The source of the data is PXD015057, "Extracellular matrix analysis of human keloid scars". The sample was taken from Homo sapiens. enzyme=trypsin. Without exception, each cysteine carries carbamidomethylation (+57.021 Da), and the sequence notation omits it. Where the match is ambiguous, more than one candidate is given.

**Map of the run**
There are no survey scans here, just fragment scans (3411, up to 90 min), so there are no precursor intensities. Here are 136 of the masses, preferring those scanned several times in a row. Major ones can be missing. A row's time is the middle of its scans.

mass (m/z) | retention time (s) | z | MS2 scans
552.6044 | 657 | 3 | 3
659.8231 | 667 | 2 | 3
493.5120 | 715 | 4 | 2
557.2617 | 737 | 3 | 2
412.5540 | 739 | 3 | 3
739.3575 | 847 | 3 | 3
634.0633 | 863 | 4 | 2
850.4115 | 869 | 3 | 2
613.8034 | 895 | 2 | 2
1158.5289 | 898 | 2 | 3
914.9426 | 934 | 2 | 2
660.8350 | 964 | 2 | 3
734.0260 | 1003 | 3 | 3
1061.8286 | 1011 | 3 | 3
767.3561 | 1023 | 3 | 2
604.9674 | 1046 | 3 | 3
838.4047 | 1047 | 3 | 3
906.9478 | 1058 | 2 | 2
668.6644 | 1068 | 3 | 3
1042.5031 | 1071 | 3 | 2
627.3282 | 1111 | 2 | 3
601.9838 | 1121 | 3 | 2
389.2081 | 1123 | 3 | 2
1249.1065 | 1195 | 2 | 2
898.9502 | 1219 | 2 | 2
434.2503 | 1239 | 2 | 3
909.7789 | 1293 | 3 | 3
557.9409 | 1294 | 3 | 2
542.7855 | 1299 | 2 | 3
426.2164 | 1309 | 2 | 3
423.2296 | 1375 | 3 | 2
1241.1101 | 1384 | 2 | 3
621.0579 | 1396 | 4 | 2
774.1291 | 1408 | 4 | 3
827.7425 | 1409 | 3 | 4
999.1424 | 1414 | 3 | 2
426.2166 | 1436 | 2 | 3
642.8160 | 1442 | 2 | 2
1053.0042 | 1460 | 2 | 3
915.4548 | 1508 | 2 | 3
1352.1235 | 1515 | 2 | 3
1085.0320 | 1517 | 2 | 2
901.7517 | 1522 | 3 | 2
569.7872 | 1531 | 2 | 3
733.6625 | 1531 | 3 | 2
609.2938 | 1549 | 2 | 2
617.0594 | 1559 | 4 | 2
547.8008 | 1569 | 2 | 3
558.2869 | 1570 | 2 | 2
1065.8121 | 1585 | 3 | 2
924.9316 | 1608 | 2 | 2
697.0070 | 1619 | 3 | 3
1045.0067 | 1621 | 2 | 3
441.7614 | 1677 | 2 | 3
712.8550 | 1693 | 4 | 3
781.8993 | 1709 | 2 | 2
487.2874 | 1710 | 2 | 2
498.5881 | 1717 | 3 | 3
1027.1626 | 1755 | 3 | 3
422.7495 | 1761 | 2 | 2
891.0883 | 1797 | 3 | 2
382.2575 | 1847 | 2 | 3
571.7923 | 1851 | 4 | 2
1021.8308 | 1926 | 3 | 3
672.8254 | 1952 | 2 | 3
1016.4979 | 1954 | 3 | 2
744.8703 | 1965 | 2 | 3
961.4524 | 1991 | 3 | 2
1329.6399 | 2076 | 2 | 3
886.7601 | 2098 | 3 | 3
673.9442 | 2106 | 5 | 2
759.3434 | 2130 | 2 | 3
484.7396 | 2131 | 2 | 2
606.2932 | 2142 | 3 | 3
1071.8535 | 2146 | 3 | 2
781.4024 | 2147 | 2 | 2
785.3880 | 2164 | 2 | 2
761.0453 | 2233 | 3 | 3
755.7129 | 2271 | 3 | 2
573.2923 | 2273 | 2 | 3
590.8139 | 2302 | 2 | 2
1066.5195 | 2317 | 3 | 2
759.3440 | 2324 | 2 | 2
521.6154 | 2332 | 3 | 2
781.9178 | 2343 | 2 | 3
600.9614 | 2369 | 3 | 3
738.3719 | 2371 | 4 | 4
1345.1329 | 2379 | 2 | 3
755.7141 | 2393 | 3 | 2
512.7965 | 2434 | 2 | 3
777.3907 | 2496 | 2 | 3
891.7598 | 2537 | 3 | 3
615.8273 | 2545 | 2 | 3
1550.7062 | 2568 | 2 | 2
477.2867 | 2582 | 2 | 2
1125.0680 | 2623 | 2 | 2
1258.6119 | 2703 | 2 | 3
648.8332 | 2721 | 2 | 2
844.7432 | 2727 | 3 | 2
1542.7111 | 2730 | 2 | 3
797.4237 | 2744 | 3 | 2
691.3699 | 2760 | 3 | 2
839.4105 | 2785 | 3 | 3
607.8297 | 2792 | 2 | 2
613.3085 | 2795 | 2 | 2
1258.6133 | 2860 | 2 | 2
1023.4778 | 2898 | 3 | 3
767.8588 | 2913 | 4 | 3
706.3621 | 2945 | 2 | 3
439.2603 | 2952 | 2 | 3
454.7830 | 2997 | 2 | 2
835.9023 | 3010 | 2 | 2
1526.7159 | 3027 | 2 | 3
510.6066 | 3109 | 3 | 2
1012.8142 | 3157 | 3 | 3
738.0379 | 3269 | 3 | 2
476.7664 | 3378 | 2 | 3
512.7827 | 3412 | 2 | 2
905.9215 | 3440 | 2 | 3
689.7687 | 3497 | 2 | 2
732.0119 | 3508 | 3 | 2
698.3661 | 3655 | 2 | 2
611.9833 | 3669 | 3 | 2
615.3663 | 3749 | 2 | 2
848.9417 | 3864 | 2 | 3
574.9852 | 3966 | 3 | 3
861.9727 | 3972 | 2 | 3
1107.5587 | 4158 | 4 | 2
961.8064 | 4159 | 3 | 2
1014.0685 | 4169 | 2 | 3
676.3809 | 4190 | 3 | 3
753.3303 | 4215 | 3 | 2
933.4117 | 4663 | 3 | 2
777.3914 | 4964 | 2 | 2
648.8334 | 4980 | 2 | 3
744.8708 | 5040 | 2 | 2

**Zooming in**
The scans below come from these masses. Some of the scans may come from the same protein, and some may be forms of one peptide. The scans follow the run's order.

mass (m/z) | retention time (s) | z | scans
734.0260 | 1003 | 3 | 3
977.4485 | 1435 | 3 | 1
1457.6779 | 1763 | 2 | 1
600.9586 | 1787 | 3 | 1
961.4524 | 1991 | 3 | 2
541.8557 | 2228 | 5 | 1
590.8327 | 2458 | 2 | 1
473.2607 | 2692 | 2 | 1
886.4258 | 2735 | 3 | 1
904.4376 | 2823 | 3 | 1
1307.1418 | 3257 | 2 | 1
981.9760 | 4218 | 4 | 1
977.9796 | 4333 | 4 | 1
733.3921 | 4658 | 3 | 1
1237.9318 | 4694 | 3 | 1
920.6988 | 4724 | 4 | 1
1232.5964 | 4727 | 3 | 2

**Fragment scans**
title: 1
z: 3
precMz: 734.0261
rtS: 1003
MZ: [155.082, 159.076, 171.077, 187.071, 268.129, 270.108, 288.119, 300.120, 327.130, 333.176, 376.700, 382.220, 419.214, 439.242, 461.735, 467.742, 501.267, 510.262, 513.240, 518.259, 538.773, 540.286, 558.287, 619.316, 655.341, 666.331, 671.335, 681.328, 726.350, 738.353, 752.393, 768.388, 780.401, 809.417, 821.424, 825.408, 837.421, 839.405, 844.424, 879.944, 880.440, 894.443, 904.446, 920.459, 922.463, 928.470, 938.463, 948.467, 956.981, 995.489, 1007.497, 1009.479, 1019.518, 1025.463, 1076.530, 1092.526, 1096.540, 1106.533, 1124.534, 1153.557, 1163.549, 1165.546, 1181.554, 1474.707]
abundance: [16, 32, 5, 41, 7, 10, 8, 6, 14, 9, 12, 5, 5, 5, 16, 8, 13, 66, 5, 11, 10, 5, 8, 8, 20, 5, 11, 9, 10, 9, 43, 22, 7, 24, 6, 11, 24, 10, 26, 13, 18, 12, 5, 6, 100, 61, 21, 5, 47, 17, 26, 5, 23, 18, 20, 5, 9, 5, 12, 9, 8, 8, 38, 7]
Putative peptide: no confident match

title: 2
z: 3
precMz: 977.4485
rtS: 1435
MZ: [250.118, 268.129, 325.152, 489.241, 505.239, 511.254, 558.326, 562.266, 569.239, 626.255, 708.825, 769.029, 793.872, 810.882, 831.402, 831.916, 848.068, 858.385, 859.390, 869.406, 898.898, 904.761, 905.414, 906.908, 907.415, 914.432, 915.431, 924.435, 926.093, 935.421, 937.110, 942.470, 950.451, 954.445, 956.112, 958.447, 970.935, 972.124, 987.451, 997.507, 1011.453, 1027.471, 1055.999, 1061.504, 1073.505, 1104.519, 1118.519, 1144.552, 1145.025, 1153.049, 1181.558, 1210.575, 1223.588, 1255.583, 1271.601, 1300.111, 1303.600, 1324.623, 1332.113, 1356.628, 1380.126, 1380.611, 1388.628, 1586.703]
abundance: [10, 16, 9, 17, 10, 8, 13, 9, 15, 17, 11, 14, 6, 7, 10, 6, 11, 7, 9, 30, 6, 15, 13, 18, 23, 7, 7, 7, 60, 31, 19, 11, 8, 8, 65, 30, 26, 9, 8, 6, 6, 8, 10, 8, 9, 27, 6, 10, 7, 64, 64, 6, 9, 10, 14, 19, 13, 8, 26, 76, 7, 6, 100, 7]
Putative peptide: GPP[+15.9949]GP[+15.9949]MGPPGLAGPP[+15.9949]GESGREGAP[+15.9949]GAEGSP[+15.9949]GR
ID confidence: 45%
Other contenders: GPP[+15.9949]GPM[+15.9949]GPPGLAGPP[+15.9949]GESGREGAP[+15.9949]GAEGSP[+15.9949]GR (prob. 30%); another sequence or form (prob. 25%)
Source protein: Collagen alpha-1(I) chain (COL1A1, P02452), if the peptide is right
Ions assigned (top candidate):
250.118  b3-H2O
268.129  b3
325.152  b4
489.241  y5
569.239  b6
626.255  b7
708.825  y15^2
858.385  y18^2
859.390  y9
906.908  y19^2
907.415  y19^2 13C
926.093  y30^3
935.421  y20^2
958.447  y31^3
970.935  y21^2
987.451  y11
1027.471  y22^2
1055.999  y23^2
1061.504  b12
1104.519  y24^2
1118.519  b13
1153.049  y25^2
1181.558  y26^2
1255.583  y13-NH3
1303.600  y28^2
1332.113  y29^2
1380.126  y30-NH3^2
1388.628  y30^2

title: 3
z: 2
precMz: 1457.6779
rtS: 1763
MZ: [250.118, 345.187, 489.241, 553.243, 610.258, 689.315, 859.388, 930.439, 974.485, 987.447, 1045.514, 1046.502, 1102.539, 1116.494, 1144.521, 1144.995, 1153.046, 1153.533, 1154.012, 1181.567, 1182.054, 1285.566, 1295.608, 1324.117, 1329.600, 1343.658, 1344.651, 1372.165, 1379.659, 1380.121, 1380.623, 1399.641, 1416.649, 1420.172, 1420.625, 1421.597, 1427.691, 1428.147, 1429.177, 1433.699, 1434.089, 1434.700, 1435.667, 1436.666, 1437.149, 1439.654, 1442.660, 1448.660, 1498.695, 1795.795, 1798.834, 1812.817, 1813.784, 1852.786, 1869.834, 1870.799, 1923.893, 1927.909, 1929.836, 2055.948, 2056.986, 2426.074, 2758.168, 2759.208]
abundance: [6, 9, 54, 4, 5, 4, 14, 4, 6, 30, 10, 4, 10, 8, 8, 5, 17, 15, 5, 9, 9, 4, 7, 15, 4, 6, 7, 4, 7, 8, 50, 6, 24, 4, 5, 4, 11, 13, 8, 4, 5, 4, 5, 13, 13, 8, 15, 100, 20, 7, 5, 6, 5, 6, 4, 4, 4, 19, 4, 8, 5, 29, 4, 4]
Putative peptide: GPP[+15.9949]GPMGPPGLAGPP[+15.9949]GESGREGAP[+15.9949]GAEGSP[+15.9949]GR
ID confidence: 70%
Other contenders: another sequence or form (prob. 30%)
Source protein: Collagen alpha-1(I) chain (COL1A1, P02452), if the peptide is right
Ions assigned:
250.118  b3-H2O
345.187  y3
489.241  y5
553.243  b6
610.258  b7
689.315  y7
859.388  y9
930.439  y10
974.485  b11
987.447  y11
1045.514  b12
1102.539  b13
1116.494  y12
1144.521  y25-NH3^2
1153.046  y25^2
1181.567  y26^2
1285.566  b29^2
1295.608  y28^2
1324.117  y29^2
1329.600  y14
1380.623  y30^2
1399.641  y15-NH3
1416.649  y15
1420.172  y31-H2O^2
1420.625  y31-NH3^2
1429.177  y31^2
1448.660  parent-H2O^2
1498.695  b17
1795.795  y19-NH3
1798.834  b20
1812.817  y19
1852.786  y20-NH3
1869.834  y20
1927.909  b21
2055.948  b23
2426.074  b27

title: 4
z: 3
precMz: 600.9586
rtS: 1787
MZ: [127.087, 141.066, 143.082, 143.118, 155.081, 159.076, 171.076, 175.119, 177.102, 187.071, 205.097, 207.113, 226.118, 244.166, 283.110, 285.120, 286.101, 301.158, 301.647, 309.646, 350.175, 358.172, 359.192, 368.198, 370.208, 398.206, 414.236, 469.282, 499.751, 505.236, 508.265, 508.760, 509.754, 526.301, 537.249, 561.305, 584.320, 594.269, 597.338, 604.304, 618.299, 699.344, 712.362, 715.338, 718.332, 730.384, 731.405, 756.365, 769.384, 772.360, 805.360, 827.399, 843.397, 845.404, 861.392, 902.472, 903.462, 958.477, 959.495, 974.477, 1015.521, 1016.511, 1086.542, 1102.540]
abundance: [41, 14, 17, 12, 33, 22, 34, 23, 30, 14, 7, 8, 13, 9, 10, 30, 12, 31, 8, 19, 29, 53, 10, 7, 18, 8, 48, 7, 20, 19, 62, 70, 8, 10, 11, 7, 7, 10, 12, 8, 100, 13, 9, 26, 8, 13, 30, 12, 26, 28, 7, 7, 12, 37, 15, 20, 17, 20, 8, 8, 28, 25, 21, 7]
Putative peptide: GPPGPMGPP[+15.9949]GLAGPPGESGR
ID confidence: 60%
Other contenders: GPPGPMGPPGLAGPP[+15.9949]GESGR (prob. 30%)
Source protein: Collagen alpha-1(I) chain (COL1A1, P02452)
Ions assigned (top candidate):
127.087  a2
155.081  b2
175.119  y1
226.118  internal AGP
301.158  y3-H2O
301.647  y6^2
350.175  y7^2
505.236  y5
537.249  b6
594.269  b7
604.304  y13^2
699.344  y7
756.365  y8
827.399  y9
861.392  b10
974.477  b11
1102.540  b13

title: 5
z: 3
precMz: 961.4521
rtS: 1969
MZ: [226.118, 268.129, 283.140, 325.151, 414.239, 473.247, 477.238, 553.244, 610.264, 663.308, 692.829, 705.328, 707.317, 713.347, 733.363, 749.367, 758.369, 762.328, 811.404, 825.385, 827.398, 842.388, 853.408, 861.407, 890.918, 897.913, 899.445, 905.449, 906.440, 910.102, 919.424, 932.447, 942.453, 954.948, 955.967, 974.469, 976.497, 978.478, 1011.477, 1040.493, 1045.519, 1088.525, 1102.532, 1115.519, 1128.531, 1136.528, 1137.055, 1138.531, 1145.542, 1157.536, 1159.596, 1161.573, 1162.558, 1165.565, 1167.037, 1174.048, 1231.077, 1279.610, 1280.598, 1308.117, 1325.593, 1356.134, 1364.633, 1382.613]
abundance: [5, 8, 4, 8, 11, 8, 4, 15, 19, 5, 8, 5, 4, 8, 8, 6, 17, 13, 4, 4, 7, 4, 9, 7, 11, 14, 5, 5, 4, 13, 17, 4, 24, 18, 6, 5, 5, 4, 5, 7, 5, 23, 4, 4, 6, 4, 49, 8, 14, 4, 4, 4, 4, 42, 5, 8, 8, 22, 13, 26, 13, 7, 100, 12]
Putative peptide: GPP[+15.9949]GPMGPPGLAGPP[+15.9949]GESGREGAPGAEGSPGR
ID confidence: 40%
Other contenders: another sequence or form (prob. 60%)
Source protein: Collagen alpha-1(I) chain (COL1A1, P02452), if the peptide is right
Ions assigned:
226.118  internal AGP
268.129  b3
283.140  internal GAPG
325.151  b4
473.247  y5
553.244  b6
610.264  b7
692.829  y15^2
707.317  b8
827.398  y9
842.388  y18^2
861.407  b10
890.918  y19^2
910.102  y30^3
919.424  y20^2
942.453  y31^3
954.948  y21^2
974.469  b11
1011.477  y22^2
1045.519  b12
1088.525  y24^2
1102.532  b13
1128.531  y25-NH3^2
1137.055  y25^2
1165.565  y26^2
1231.077  y27^2
1279.610  y28^2
1280.598  y14-NH3
1308.117  y29^2
1356.134  y30-NH3^2
1364.633  y30^2

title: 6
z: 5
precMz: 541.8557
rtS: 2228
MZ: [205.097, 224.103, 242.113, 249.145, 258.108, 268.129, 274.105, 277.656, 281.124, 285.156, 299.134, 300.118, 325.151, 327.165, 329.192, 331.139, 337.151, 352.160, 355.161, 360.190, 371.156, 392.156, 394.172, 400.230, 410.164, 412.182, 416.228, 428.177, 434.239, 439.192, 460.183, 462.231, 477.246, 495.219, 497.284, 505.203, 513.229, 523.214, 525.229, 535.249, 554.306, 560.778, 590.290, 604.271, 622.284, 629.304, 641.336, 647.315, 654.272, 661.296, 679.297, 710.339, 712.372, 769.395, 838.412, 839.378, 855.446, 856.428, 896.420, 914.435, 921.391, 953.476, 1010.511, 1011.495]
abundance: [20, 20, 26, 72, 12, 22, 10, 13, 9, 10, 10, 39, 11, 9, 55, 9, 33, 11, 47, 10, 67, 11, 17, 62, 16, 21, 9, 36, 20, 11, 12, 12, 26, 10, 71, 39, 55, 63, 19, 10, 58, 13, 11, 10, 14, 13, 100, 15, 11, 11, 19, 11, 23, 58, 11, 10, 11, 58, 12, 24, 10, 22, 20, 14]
Putative peptide: GFSGLQGPP[+15.9949]GPP[+15.9949]GSP[+15.9949]GEQGPSGASGPAGPR
ID confidence: 65%
Other contenders: another sequence or form (prob. 35%)
Source protein: Collagen alpha-1(I) chain (COL1A1, P02452), if the peptide is right
Ions assigned:
205.097  b2
224.103  internal GPS-H2O
242.113  internal GPS
249.145  y5^2
258.108  internal EQ
268.129  internal GPP[+15.9949]
277.656  y6^2
299.134  internal GPSG
300.118  internal P[+15.9949]GE
325.151  internal GPP[+15.9949]G
329.192  y3
331.139  b4-H2O
355.161  internal PP[+15.9949]GS
371.156  internal P[+15.9949]GSP[+15.9949]
400.230  y4
412.182  internal EQGP
428.177  internal P[+15.9949]GEQ
434.239  a5
462.231  b5
477.246  y11^2
497.284  y5
525.229  internal P[+15.9949]GPP[+15.9949]GS
535.249  internal PP[+15.9949]GPP[+15.9949]G
554.306  y6
560.778  y13-H2O^2
590.290  b6
629.304  b7-H2O
641.336  y7
647.315  b7
710.339  y16-H2O^2
712.372  y8
769.395  y9
838.412  y10-H2O
839.378  y19-NH3^2
856.428  y10
896.420  y20^2
914.435  b10
953.476  y11
1010.511  y12
1011.495  b11

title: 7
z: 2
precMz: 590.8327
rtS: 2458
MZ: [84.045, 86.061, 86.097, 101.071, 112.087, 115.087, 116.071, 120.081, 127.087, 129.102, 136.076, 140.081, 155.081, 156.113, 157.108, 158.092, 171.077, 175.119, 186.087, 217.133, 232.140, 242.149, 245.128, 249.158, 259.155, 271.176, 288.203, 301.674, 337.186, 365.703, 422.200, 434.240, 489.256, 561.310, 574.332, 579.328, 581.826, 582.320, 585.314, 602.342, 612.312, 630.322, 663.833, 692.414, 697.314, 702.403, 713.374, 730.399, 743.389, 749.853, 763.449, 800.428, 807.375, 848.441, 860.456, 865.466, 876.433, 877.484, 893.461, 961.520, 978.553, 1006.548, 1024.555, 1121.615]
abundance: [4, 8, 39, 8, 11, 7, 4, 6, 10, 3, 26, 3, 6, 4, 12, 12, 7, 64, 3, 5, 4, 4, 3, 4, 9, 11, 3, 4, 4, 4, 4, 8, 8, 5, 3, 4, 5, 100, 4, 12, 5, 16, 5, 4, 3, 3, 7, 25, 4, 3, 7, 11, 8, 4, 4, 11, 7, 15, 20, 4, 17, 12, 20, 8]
Putative peptide: RFNALQYLR
ID confidence: 99%
Source protein: Lumican (LUM, P51884)
Ions assigned:
84.045  immonium Q-NH3
86.097  immonium L/I
101.071  immonium Q
112.087  immonium R-NH3
120.081  immonium F
136.076  immonium Y
157.108  y1-H2O
158.092  y1-NH3
175.119  y1
186.087  internal NA
242.149  internal LQ
245.128  b4^2
271.176  y2-NH3
288.203  y2
301.674  b5^2
365.703  b6^2
434.240  y3-NH3
489.256  b4
561.310  y4-H2O
579.328  y4
581.826  parent-H2O^2
582.320  parent-NH3^2
585.314  b5-NH3
602.342  b5
692.414  y5
702.403  a6
713.374  b6-NH3
730.399  b6
763.449  y6
860.456  y7-NH3
865.466  a7
876.433  b7-NH3
877.484  y7
893.461  b7
978.553  a8
1006.548  b8
1024.555  y8

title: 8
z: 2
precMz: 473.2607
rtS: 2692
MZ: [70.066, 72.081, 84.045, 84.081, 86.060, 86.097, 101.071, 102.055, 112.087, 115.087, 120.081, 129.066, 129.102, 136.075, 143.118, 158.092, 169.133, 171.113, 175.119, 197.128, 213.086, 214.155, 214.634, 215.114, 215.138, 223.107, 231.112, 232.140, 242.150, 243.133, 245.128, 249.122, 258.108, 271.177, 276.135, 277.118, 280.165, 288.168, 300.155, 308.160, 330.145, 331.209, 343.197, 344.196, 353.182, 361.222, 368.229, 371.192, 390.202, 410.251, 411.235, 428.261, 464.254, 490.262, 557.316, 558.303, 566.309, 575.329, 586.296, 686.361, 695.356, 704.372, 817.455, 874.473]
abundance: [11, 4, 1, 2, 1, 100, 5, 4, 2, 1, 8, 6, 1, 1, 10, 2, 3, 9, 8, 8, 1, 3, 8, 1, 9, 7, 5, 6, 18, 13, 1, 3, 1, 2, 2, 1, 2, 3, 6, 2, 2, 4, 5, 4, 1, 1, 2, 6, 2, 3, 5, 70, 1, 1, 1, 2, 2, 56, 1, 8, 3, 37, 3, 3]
Putative peptide: QIEKNWK
ID confidence: 75%
Other contenders: another sequence or form (prob. 25%)
Source protein: HEAT repeat-containing protein 1 (HEATR1, Q9H583), if the peptide is right
Ions assigned:
84.045  immonium E-H2O
84.081  immonium K-NH3
86.097  immonium L/I
101.071  a1
102.055  immonium E
129.102  y1-H2O
214.155  a2
215.138  internal IE-CO
242.150  b2
243.133  internal IE
288.168  y4^2
343.197  a3
353.182  b3-H2O
371.192  b3
464.254  parent-H2O^2
557.316  y4-H2O
558.303  y4-NH3
575.329  y4
686.361  y5-H2O
704.372  y5
817.455  y6

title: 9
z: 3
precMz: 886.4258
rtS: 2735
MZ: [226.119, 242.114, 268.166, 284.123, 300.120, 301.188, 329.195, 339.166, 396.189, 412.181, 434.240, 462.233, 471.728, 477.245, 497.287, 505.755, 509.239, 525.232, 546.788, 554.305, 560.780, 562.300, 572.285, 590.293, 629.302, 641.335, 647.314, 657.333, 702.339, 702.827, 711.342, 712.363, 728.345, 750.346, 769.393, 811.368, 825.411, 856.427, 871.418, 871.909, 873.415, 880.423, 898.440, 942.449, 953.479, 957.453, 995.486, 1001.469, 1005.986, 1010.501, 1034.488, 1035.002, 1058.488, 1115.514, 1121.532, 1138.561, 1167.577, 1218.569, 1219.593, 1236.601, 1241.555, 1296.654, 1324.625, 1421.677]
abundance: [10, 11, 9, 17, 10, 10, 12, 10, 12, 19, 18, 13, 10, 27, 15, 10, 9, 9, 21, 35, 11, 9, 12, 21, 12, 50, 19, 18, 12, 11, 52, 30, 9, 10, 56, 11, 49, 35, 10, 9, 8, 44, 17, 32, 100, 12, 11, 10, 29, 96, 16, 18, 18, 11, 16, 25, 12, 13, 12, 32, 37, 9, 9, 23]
Putative peptide: GFSGLQGPPGPPGSPGEQGPSGASGPAGPR
ID confidence: 99%
Source protein: Collagen alpha-1(I) chain (COL1A1, P02452)
Ions assigned:
226.119  internal GPA
242.114  internal PGS
284.123  internal PGE
329.195  y3
339.166  internal PPGS
396.189  internal PGSPG
412.181  internal PGEQ
434.240  a5
462.233  b5
477.245  y11^2
497.287  y5
505.755  y12^2
525.232  internal PGSPGE
554.305  y6
560.780  y13-H2O^2
562.300  a6
572.285  b6-H2O
590.293  b6
629.302  b7-H2O
641.335  y7
647.314  b7
702.339  y16-H2O^2
702.827  y16-NH3^2
711.342  y16^2
769.393  y9
856.427  y10
871.418  y20-H2O^2
871.909  y20-NH3^2
880.423  y20^2
898.440  b10
953.479  y11
957.453  y22^2
995.486  b11
1005.986  y23^2
1010.501  y12
1034.488  y24^2
1121.532  y13-NH3
1138.561  y13
1236.601  b14
1324.625  y15
1421.677  y16

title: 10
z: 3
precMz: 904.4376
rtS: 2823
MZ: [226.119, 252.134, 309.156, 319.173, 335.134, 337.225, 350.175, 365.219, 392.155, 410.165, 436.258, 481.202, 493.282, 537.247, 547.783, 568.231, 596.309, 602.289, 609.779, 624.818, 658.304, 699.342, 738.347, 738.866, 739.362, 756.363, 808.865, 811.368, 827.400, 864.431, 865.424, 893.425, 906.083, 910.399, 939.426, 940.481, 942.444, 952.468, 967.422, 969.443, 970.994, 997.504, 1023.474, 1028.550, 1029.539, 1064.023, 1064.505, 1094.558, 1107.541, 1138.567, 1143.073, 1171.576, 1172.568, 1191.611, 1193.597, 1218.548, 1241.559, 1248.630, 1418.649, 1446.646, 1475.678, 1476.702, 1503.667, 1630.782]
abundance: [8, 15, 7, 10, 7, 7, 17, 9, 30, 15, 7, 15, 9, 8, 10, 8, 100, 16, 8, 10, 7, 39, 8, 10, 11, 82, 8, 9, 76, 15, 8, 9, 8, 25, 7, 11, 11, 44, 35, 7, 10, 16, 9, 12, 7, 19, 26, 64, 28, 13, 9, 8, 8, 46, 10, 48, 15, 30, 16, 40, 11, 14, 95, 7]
Putative peptide: QGPSGASGERGPPGPMGPPGLAGPPGESGR
ID confidence: 99%
Source protein: Collagen alpha-1(I) chain (COL1A1, P02452)
Ions assigned:
226.119  internal AGP
252.134  internal GPP
309.156  internal GPPG
319.173  y3
350.175  y7^2
365.219  internal PPGL
410.165  b5-NH3
436.258  internal PPGLA
481.202  b6-NH3
537.247  internal PPGPMG
547.783  y12^2
568.231  b7-NH3
596.309  y13^2
602.289  y6
609.779  b14-NH3^2
624.818  y14^2
658.304  b15-NH3^2
699.342  y7
738.347  y8-H2O
738.866  y16^2
739.362  y16^2 13C
756.363  y8
827.400  y9
864.431  y19^2
910.399  b10-NH3
940.481  y10
967.422  b11-NH3
970.994  y21^2
997.504  y11
1064.023  y23^2
1094.558  y12
1107.541  y24^2
1171.576  y26^2
1191.611  y13
1218.548  b14-NH3
1248.630  y14
1446.646  b16-NH3
1503.667  b17-NH3

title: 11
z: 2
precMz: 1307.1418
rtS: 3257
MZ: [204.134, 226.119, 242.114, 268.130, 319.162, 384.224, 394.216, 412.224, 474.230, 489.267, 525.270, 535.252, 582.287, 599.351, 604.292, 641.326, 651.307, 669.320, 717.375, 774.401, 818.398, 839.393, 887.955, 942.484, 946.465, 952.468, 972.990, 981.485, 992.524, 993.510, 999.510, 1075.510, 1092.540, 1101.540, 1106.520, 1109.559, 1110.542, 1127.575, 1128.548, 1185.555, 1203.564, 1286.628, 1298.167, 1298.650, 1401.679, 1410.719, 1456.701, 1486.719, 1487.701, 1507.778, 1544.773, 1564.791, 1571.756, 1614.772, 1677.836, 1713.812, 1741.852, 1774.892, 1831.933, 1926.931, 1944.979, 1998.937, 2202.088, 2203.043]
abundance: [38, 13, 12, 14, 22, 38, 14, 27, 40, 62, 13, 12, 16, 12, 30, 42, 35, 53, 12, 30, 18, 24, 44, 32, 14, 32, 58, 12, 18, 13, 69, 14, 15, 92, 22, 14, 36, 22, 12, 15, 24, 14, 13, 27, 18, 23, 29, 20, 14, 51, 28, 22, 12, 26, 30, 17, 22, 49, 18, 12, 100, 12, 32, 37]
Putative peptide: GPSGLP[+15.9949]GSP[+15.9949]GPP[+15.9949]GPP[+15.9949]GIQGPAGLDGLDGK
ID confidence: 70%
Other contenders: another sequence or form (prob. 30%)
Source protein: Collagen alpha-1(XVI) chain (COL16A1, Q07092), if the peptide is right
Ions assigned:
204.134  y2
226.119  internal GPA
242.114  b3
268.130  internal P[+15.9949]GP
319.162  y3
384.224  a5
412.224  b5
489.267  y5
525.270  b6
535.252  internal P[+15.9949]GPP[+15.9949]GP
582.287  b7
604.292  y6
641.326  a8
651.307  b8-H2O
669.320  b8
717.375  y7
774.401  y8
839.393  b10
887.955  y19^2
942.484  y10
972.990  y21^2
981.485  y11-H2O
999.510  y11
1092.540  y24-H2O^2
1101.540  y24^2
1106.520  b13
1109.559  y12-H2O
1110.542  y12-NH3
1127.575  y12
1185.555  b14-H2O
1203.564  b14
1298.650  parent-NH3^2
1410.719  y15
1486.719  b17
1507.778  y16
1564.791  y17
1614.772  b18
1677.836  y18
1774.892  y19
1831.933  y20
1926.931  y21-H2O
1944.979  y21
2202.088  y24

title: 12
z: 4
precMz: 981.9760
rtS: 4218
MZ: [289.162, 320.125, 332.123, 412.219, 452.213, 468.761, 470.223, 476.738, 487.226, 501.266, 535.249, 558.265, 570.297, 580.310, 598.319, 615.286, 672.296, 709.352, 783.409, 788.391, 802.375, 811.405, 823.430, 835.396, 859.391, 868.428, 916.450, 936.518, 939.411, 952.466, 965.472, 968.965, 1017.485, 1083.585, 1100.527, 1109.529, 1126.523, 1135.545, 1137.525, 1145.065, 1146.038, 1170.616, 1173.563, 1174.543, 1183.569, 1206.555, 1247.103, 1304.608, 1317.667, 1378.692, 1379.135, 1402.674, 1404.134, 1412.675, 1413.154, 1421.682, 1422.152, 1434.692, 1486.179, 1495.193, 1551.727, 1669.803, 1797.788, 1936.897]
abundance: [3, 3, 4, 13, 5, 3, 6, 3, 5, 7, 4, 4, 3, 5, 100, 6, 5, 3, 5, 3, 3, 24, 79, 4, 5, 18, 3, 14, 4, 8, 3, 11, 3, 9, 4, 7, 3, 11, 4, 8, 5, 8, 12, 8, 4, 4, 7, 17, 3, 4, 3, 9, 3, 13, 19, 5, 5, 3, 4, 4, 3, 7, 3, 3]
Putative peptide: GRTGDAGPVGPP[+15.9949]GPP[+15.9949]GPP[+15.9949]GPP[+15.9949]GPPSAGFDFSFLPQPPQEK
ID confidence: 70%
Other contenders: another sequence or form (prob. 30%)
Source protein: Collagen alpha-1(I) chain (COL1A1, P02452), if the peptide is right
Ions assigned:
320.125  internal GFD
412.219  y7^2
452.213  internal PPQE
468.761  y8^2
487.226  b5
501.266  y4
535.249  internal PP[+15.9949]GPP[+15.9949]G
558.265  b6
580.310  y5-H2O
598.319  y5
615.286  b7
709.352  y6-NH3
783.409  a9
811.405  b9
823.430  y7
835.396  b19^2
868.428  b10
936.518  y8
965.472  b11
968.965  b22^2
1017.485  b23^2
1083.585  y9
1100.527  b25-H2O^2
1109.529  b25^2
1135.545  b13
1170.616  y10
1173.563  b27^2
1247.103  b28^2
1304.608  b29^2
1317.667  y11
1402.674  b16
1413.154  b31-NH3^2
1486.179  b32-H2O^2
1495.193  b32^2
1551.727  b33^2
1669.803  b19
1936.897  b22

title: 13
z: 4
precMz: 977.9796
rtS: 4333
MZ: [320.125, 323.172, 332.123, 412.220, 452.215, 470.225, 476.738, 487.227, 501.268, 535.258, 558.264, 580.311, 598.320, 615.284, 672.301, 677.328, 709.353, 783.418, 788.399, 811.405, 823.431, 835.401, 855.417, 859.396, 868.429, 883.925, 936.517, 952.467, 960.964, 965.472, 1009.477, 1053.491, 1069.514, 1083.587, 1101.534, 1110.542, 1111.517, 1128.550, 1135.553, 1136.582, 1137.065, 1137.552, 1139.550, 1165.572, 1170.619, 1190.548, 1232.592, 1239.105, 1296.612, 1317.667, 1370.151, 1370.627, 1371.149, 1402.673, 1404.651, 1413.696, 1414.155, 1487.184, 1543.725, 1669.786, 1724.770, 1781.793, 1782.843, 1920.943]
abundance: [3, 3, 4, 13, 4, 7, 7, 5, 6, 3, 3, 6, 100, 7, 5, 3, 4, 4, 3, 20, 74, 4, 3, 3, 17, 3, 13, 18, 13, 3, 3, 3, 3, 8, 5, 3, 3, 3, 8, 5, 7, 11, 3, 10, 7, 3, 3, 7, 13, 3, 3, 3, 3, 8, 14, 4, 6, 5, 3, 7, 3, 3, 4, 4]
Putative peptide: GRTGDAGPVGPP[+15.9949]GPP[+15.9949]GPP[+15.9949]GPPGPPSAGFDFSFLPQPPQEK
ID confidence: 60%
Other contenders: another sequence or form (prob. 40%)
Source protein: Collagen alpha-1(I) chain (COL1A1, P02452), if the peptide is right
Ions assigned:
320.125  internal GFD
323.172  internal PQP
412.220  y7^2
452.215  internal PPQE
487.227  b5
501.268  y4
558.264  b6
580.311  y5-H2O
598.320  y5
615.284  b7
677.328  internal PQPPQE
709.353  y6-NH3
811.405  b9
823.431  y7
835.401  b19^2
868.429  b10
883.925  b20^2
936.517  y8
960.964  b22^2
965.472  b11
1083.587  y9
1101.534  b25^2
1128.550  b26-NH3^2
1135.553  b13
1137.065  b26^2
1165.572  b27^2
1170.619  y10
1232.592  b14
1239.105  b28^2
1296.612  b29^2
1370.151  b30^2
1402.673  b16
1404.651  b31-H2O^2
1487.184  b32^2
1543.725  b33^2
1669.786  b19
1920.943  b22

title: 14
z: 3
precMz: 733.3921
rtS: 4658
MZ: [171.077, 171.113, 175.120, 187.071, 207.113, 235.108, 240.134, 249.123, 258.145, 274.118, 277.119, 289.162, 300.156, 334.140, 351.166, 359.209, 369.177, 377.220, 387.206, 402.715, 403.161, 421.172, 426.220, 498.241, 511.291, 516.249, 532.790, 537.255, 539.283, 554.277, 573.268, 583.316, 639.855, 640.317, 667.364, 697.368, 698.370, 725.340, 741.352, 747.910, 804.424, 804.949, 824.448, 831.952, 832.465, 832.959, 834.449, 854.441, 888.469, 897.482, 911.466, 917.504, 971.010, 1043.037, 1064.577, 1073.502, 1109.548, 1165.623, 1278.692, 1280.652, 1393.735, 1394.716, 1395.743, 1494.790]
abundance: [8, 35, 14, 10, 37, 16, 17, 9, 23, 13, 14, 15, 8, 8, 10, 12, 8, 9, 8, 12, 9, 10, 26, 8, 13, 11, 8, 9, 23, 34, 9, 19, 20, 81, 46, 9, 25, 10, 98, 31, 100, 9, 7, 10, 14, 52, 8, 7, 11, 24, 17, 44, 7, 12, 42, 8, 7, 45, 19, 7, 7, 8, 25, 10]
Putative peptide: LGSFEGLVN[+0.9840]LTFIHLQHNR selected as M+2
ID confidence: 90%
Source protein: Lumican (LUM, P51884)
Ions assigned:
171.113  b2
175.120  y1
187.071  internal EG
207.113  internal SF-CO
235.108  internal SF
240.134  b3-H2O
249.123  internal TF
258.145  b3
277.119  internal FE
289.162  y2
300.156  internal EGL
334.140  internal FEG
387.206  b4-H2O
402.715  y6^2
421.172  internal GSFE
426.220  y3
516.249  b5-H2O
532.790  y8^2
537.255  y4-NH3
554.277  y4
573.268  b6-H2O
583.316  y9^2
639.855  y10^2
667.364  y5
697.368  y11^2
804.424  y6
831.952  y14^2
917.504  y7
1064.577  y8
1165.623  y9
1278.692  y10
1393.735  y11

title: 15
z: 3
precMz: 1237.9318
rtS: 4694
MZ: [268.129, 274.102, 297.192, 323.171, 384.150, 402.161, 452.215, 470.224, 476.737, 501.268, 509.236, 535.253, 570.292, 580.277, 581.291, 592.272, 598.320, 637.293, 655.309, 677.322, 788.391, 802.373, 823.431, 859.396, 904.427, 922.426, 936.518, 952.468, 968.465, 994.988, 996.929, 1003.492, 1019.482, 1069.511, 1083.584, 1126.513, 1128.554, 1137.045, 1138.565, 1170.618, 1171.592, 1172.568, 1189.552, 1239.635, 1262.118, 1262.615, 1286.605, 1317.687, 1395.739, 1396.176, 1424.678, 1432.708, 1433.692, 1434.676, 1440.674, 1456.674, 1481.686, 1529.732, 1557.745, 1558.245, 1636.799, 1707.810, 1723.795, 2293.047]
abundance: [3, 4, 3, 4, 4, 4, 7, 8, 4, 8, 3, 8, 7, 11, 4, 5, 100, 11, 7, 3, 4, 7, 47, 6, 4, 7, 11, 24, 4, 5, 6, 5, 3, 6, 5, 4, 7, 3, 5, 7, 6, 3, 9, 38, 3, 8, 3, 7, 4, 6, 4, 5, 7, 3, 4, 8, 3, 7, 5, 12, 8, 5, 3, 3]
Putative peptide: unidentified

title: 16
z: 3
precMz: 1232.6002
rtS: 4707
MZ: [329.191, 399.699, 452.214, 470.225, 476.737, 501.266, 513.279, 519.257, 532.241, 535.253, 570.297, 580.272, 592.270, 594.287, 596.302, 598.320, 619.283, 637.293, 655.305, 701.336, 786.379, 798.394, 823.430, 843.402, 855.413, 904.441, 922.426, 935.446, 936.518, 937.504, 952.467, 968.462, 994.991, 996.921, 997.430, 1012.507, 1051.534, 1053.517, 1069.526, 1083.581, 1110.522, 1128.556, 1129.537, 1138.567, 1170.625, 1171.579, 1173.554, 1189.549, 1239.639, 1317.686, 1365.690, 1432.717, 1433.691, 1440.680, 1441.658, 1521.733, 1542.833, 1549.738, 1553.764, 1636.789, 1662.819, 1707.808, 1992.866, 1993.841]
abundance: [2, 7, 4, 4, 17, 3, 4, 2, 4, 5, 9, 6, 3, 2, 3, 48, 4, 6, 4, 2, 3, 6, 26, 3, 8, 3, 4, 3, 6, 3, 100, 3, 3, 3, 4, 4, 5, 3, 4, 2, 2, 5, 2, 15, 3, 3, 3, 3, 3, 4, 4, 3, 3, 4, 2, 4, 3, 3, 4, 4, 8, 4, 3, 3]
Putative peptide: TGDAGPVGPP[+15.9949]GPP[+15.9949]GPPGPP[+15.9949]GPPSAGFDFSFLPQPPQEK
ID confidence: 15%
Other contenders: TGDAGPVGPP[+15.9949]GPPGPP[+15.9949]GPP[+15.9949]GPPSAGFDFSFLPQPPQEK (prob. 15%); another sequence or form (prob. 70%)
Source protein: Collagen alpha-1(I) chain (COL1A1, P02452), if the peptide is right
Ions assigned (top candidate):
452.214  internal PPQE
501.266  y4
519.257  internal PP[+15.9949]GPPG
535.253  internal PP[+15.9949]GPP[+15.9949]G
580.272  b7-H2O
598.320  y5
637.293  b8-H2O
655.305  b8
823.430  y7
922.426  b11
936.518  y8
994.991  y18^2
1083.581  y9
1128.556  y21^2
1170.625  y10
1189.549  b14
1317.686  y11
1432.717  y12
1440.680  b17
1549.738  y31^2
1636.789  y14
1707.808  b20

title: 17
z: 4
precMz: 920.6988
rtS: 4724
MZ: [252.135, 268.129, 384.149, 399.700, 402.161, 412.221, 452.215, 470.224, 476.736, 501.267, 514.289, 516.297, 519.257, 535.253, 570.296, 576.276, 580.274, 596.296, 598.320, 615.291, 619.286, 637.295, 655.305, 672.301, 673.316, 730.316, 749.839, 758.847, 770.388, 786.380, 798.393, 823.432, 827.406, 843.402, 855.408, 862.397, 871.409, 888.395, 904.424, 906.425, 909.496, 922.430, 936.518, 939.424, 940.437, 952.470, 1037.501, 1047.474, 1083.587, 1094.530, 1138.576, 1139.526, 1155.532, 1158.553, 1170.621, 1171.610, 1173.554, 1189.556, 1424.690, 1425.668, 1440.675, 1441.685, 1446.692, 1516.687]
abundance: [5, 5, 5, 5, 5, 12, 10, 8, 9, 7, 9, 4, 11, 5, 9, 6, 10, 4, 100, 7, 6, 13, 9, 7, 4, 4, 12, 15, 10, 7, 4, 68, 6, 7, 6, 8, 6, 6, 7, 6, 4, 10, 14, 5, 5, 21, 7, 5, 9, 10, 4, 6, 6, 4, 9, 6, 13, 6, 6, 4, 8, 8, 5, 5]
Putative peptide: TGDAGPVGPP[+15.9949]GPPGPP[+15.9949]GPPGPPSAGFDFSFLPQPPQEK
ID confidence: 15%
Other contenders: TGDAGPVGPP[+15.9949]GPPGPPGPP[+15.9949]GPPSAGFDFSFLPQPPQEK (prob. 10%); another sequence or form (prob. 75%)
Source protein: Collagen alpha-1(I) chain (COL1A1, P02452), if the peptide is right
Ions assigned (top candidate):
252.135  internal GPP
268.129  internal GPP[+15.9949]
384.149  b5-H2O
402.161  b5
412.221  y7^2
452.215  internal PPQE
501.267  y4
519.257  internal PP[+15.9949]GPPG
580.274  b7-H2O
598.320  y5
637.295  b8-H2O
655.305  b8
823.432  y7
904.424  b11-H2O
922.430  b11
936.518  y8
1083.587  y9
1170.621  y10
1173.554  b14
1440.675  b17
1441.685  b17 13C

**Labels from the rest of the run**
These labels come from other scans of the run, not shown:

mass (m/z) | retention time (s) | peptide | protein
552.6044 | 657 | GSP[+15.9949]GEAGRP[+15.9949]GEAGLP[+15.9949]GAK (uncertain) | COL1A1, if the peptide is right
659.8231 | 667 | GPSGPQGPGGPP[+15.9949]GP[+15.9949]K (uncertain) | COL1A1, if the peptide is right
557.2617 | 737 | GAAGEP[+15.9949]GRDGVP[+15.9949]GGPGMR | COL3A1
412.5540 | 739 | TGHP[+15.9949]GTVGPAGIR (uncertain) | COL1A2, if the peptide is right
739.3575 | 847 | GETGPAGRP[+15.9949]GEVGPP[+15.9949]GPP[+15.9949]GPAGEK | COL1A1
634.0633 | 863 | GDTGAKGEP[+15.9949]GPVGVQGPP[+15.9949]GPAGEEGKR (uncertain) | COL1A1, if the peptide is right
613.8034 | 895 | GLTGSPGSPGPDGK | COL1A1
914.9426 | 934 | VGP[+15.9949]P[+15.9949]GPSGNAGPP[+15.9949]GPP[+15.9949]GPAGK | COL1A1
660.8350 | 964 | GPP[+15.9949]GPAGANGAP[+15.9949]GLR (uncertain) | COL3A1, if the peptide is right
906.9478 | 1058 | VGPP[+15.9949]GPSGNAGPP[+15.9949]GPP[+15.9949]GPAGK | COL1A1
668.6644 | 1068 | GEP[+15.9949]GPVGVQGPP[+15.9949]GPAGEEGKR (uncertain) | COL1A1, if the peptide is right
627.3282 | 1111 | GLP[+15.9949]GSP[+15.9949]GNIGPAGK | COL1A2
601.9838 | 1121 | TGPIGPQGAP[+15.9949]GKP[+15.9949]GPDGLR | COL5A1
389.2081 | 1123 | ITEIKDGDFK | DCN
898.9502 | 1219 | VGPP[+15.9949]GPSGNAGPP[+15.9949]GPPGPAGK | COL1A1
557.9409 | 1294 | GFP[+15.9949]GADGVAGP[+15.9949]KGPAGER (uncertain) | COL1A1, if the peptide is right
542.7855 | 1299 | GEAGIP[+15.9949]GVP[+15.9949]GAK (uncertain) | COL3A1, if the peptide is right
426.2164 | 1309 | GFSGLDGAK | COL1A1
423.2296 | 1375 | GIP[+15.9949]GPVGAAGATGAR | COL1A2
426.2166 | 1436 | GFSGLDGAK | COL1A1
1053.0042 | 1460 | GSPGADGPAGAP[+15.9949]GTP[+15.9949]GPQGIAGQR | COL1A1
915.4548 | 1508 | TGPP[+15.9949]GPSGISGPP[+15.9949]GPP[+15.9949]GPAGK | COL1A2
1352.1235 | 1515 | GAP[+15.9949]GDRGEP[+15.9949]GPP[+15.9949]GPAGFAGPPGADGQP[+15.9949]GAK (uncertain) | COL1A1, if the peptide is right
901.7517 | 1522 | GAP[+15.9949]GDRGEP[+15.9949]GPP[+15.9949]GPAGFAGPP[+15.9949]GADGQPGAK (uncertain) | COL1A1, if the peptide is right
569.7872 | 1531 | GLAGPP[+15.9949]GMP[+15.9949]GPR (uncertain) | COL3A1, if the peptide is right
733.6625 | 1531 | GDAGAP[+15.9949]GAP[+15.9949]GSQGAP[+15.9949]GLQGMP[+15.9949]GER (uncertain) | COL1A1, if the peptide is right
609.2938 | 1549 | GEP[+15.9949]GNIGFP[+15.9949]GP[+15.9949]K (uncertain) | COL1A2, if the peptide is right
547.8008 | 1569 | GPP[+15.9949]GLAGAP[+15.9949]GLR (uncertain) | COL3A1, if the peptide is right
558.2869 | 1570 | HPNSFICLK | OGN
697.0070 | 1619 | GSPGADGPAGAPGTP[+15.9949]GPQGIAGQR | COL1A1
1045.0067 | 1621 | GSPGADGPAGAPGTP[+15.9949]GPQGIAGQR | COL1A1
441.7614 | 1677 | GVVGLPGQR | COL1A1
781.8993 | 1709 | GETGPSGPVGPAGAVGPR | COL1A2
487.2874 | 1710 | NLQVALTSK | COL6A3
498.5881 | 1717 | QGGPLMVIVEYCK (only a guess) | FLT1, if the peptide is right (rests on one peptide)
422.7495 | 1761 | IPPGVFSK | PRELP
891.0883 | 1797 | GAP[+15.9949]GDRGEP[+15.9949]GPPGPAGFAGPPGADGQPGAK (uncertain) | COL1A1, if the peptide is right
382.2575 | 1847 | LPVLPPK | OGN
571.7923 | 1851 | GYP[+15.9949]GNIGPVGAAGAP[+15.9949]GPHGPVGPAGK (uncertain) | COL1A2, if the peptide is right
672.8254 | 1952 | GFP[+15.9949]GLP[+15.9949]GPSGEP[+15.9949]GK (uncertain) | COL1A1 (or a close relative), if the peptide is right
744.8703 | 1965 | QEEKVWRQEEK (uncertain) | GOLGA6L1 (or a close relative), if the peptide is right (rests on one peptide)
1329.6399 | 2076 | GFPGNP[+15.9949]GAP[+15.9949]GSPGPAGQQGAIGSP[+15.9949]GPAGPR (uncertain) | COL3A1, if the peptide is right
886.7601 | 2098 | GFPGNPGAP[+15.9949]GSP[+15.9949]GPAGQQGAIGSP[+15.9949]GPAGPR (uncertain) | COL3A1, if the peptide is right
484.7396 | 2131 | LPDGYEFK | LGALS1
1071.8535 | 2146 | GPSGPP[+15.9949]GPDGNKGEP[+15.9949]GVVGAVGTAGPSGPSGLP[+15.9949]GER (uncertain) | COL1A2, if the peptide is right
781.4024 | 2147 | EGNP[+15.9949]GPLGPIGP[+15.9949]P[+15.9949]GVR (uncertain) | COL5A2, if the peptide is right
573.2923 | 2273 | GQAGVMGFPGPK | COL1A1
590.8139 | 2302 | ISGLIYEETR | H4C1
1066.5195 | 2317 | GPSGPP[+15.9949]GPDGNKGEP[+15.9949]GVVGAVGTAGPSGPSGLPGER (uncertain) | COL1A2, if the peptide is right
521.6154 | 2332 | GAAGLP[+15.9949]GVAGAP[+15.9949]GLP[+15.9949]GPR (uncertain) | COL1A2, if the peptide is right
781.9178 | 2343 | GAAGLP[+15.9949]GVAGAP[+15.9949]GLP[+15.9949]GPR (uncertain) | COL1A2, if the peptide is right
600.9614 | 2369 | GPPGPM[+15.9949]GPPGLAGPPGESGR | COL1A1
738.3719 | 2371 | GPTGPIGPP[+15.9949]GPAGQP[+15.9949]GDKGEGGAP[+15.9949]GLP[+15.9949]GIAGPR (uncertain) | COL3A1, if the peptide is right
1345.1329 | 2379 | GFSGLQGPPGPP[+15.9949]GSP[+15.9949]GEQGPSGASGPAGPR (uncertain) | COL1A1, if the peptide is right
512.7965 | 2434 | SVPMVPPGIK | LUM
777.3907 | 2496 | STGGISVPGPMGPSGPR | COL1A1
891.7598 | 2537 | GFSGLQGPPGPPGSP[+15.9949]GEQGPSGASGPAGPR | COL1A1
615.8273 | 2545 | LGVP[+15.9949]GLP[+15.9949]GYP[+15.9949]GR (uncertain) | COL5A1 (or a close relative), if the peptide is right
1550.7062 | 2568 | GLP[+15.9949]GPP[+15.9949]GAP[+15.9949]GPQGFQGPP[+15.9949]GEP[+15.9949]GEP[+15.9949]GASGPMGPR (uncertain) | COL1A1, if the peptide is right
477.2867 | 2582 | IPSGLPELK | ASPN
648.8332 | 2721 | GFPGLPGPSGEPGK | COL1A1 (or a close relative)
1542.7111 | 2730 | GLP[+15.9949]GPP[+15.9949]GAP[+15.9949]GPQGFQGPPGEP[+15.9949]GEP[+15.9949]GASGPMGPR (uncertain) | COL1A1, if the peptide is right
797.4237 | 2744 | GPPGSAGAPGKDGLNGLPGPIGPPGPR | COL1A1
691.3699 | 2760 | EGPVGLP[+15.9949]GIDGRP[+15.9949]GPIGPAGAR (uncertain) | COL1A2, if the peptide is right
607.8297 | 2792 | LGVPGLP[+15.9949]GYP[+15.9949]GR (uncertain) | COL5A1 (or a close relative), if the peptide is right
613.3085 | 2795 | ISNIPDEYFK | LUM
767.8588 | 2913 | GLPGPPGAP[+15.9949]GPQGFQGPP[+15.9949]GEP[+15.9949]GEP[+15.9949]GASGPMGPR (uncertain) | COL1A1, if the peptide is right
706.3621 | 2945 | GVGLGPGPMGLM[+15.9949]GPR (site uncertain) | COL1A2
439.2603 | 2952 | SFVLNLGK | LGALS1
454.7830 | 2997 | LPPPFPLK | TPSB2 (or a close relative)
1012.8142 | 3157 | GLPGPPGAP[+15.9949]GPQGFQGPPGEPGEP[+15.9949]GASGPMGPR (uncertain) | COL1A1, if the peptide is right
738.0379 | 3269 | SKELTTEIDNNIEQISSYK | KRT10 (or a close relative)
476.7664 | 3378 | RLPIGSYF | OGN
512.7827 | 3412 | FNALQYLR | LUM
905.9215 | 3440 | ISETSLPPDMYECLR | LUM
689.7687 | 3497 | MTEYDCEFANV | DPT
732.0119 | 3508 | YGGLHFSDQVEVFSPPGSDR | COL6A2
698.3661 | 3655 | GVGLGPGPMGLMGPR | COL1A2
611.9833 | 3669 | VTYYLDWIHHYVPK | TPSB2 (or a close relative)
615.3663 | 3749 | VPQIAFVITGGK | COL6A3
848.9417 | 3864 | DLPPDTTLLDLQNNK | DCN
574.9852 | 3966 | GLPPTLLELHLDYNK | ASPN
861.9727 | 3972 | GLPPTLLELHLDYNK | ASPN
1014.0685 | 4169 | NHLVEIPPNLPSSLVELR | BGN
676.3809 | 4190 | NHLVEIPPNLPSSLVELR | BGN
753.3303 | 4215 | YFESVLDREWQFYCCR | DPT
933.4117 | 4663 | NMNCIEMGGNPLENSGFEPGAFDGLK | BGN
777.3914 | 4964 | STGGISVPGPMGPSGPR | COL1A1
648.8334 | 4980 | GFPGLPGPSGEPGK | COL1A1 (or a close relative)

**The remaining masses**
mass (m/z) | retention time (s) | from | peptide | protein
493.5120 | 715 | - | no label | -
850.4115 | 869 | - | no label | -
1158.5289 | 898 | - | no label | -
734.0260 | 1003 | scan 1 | no label | -
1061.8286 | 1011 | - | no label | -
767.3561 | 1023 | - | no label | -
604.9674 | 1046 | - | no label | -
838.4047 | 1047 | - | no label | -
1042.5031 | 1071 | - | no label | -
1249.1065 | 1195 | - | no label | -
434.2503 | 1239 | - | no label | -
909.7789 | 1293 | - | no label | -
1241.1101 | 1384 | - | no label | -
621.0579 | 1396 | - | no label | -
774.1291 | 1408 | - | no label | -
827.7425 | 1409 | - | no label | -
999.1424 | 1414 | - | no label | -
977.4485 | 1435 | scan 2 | GPP[+15.9949]GP[+15.9949]MGPPGLAGPP[+15.9949]GESGREGAP[+15.9949]GAEGSP[+15.9949]GR (only a guess) | COL1A1, if the peptide is right
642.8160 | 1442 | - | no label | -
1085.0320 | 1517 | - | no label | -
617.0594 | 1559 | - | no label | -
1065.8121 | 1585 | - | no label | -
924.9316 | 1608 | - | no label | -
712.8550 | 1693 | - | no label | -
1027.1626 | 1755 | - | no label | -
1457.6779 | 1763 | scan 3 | GPP[+15.9949]GPMGPPGLAGPP[+15.9949]GESGREGAP[+15.9949]GAEGSP[+15.9949]GR (uncertain) | COL1A1, if the peptide is right
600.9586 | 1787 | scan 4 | GPPGPMGPP[+15.9949]GLAGPPGESGR (site uncertain) | COL1A1
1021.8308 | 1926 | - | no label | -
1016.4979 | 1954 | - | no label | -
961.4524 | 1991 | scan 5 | GPP[+15.9949]GPMGPPGLAGPP[+15.9949]GESGREGAPGAEGSPGR (only a guess) | COL1A1, if the peptide is right
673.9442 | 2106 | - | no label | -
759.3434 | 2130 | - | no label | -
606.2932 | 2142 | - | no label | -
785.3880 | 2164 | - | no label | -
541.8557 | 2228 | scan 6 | GFSGLQGPP[+15.9949]GPP[+15.9949]GSP[+15.9949]GEQGPSGASGPAGPR (uncertain) | COL1A1, if the peptide is right
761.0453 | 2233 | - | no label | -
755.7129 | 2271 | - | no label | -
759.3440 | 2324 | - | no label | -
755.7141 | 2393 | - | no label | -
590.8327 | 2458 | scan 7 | RFNALQYLR | LUM
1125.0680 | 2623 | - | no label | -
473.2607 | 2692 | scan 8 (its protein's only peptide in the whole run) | QIEKNWK (uncertain) | HEATR1, if the peptide is right (rests on one peptide)
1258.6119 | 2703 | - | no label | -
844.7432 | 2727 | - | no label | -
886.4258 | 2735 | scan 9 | GFSGLQGPPGPPGSPGEQGPSGASGPAGPR | COL1A1
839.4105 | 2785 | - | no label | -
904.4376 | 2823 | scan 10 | QGPSGASGERGPPGPMGPPGLAGPPGESGR | COL1A1
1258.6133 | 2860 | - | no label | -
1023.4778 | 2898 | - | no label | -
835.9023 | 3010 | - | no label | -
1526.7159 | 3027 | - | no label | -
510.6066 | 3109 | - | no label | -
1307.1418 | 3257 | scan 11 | GPSGLP[+15.9949]GSP[+15.9949]GPP[+15.9949]GPP[+15.9949]GIQGPAGLDGLDGK (uncertain) | COL16A1, if the peptide is right
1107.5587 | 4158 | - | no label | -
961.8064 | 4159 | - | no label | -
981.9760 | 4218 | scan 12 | GRTGDAGPVGPP[+15.9949]GPP[+15.9949]GPP[+15.9949]GPP[+15.9949]GPPSAGFDFSFLPQPPQEK (uncertain) | COL1A1, if the peptide is right
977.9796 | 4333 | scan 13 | GRTGDAGPVGPP[+15.9949]GPP[+15.9949]GPP[+15.9949]GPPGPPSAGFDFSFLPQPPQEK (uncertain) | COL1A1, if the peptide is right
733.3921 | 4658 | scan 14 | LGSFEGLVN[+0.9840]LTFIHLQHNR selected as M+2 | LUM
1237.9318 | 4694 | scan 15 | no label | -
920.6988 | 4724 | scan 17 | TGDAGPVGPP[+15.9949]GPPGPP[+15.9949]GPPGPPSAGFDFSFLPQPPQEK (only a guess) | COL1A1, if the peptide is right
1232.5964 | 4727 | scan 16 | TGDAGPVGPP[+15.9949]GPP[+15.9949]GPPGPP[+15.9949]GPPSAGFDFSFLPQPPQEK (only a guess) | COL1A1, if the peptide is right
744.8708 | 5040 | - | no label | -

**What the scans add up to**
- Scans 4, 9 and 10: 3 peptides of Collagen alpha-1(I) chain (COL1A1, P02452). These scans cover residues 985-1014 and 1112-1141 of its 1464 residues. Scans 2, 3, 5, 6, 12, 13, 16 and 17 may belong here too.
- Scans 7 and 14: 2 peptides of Lumican (LUM, P51884). These scans cover residues 152-170 and 227-235 of its 338 residues.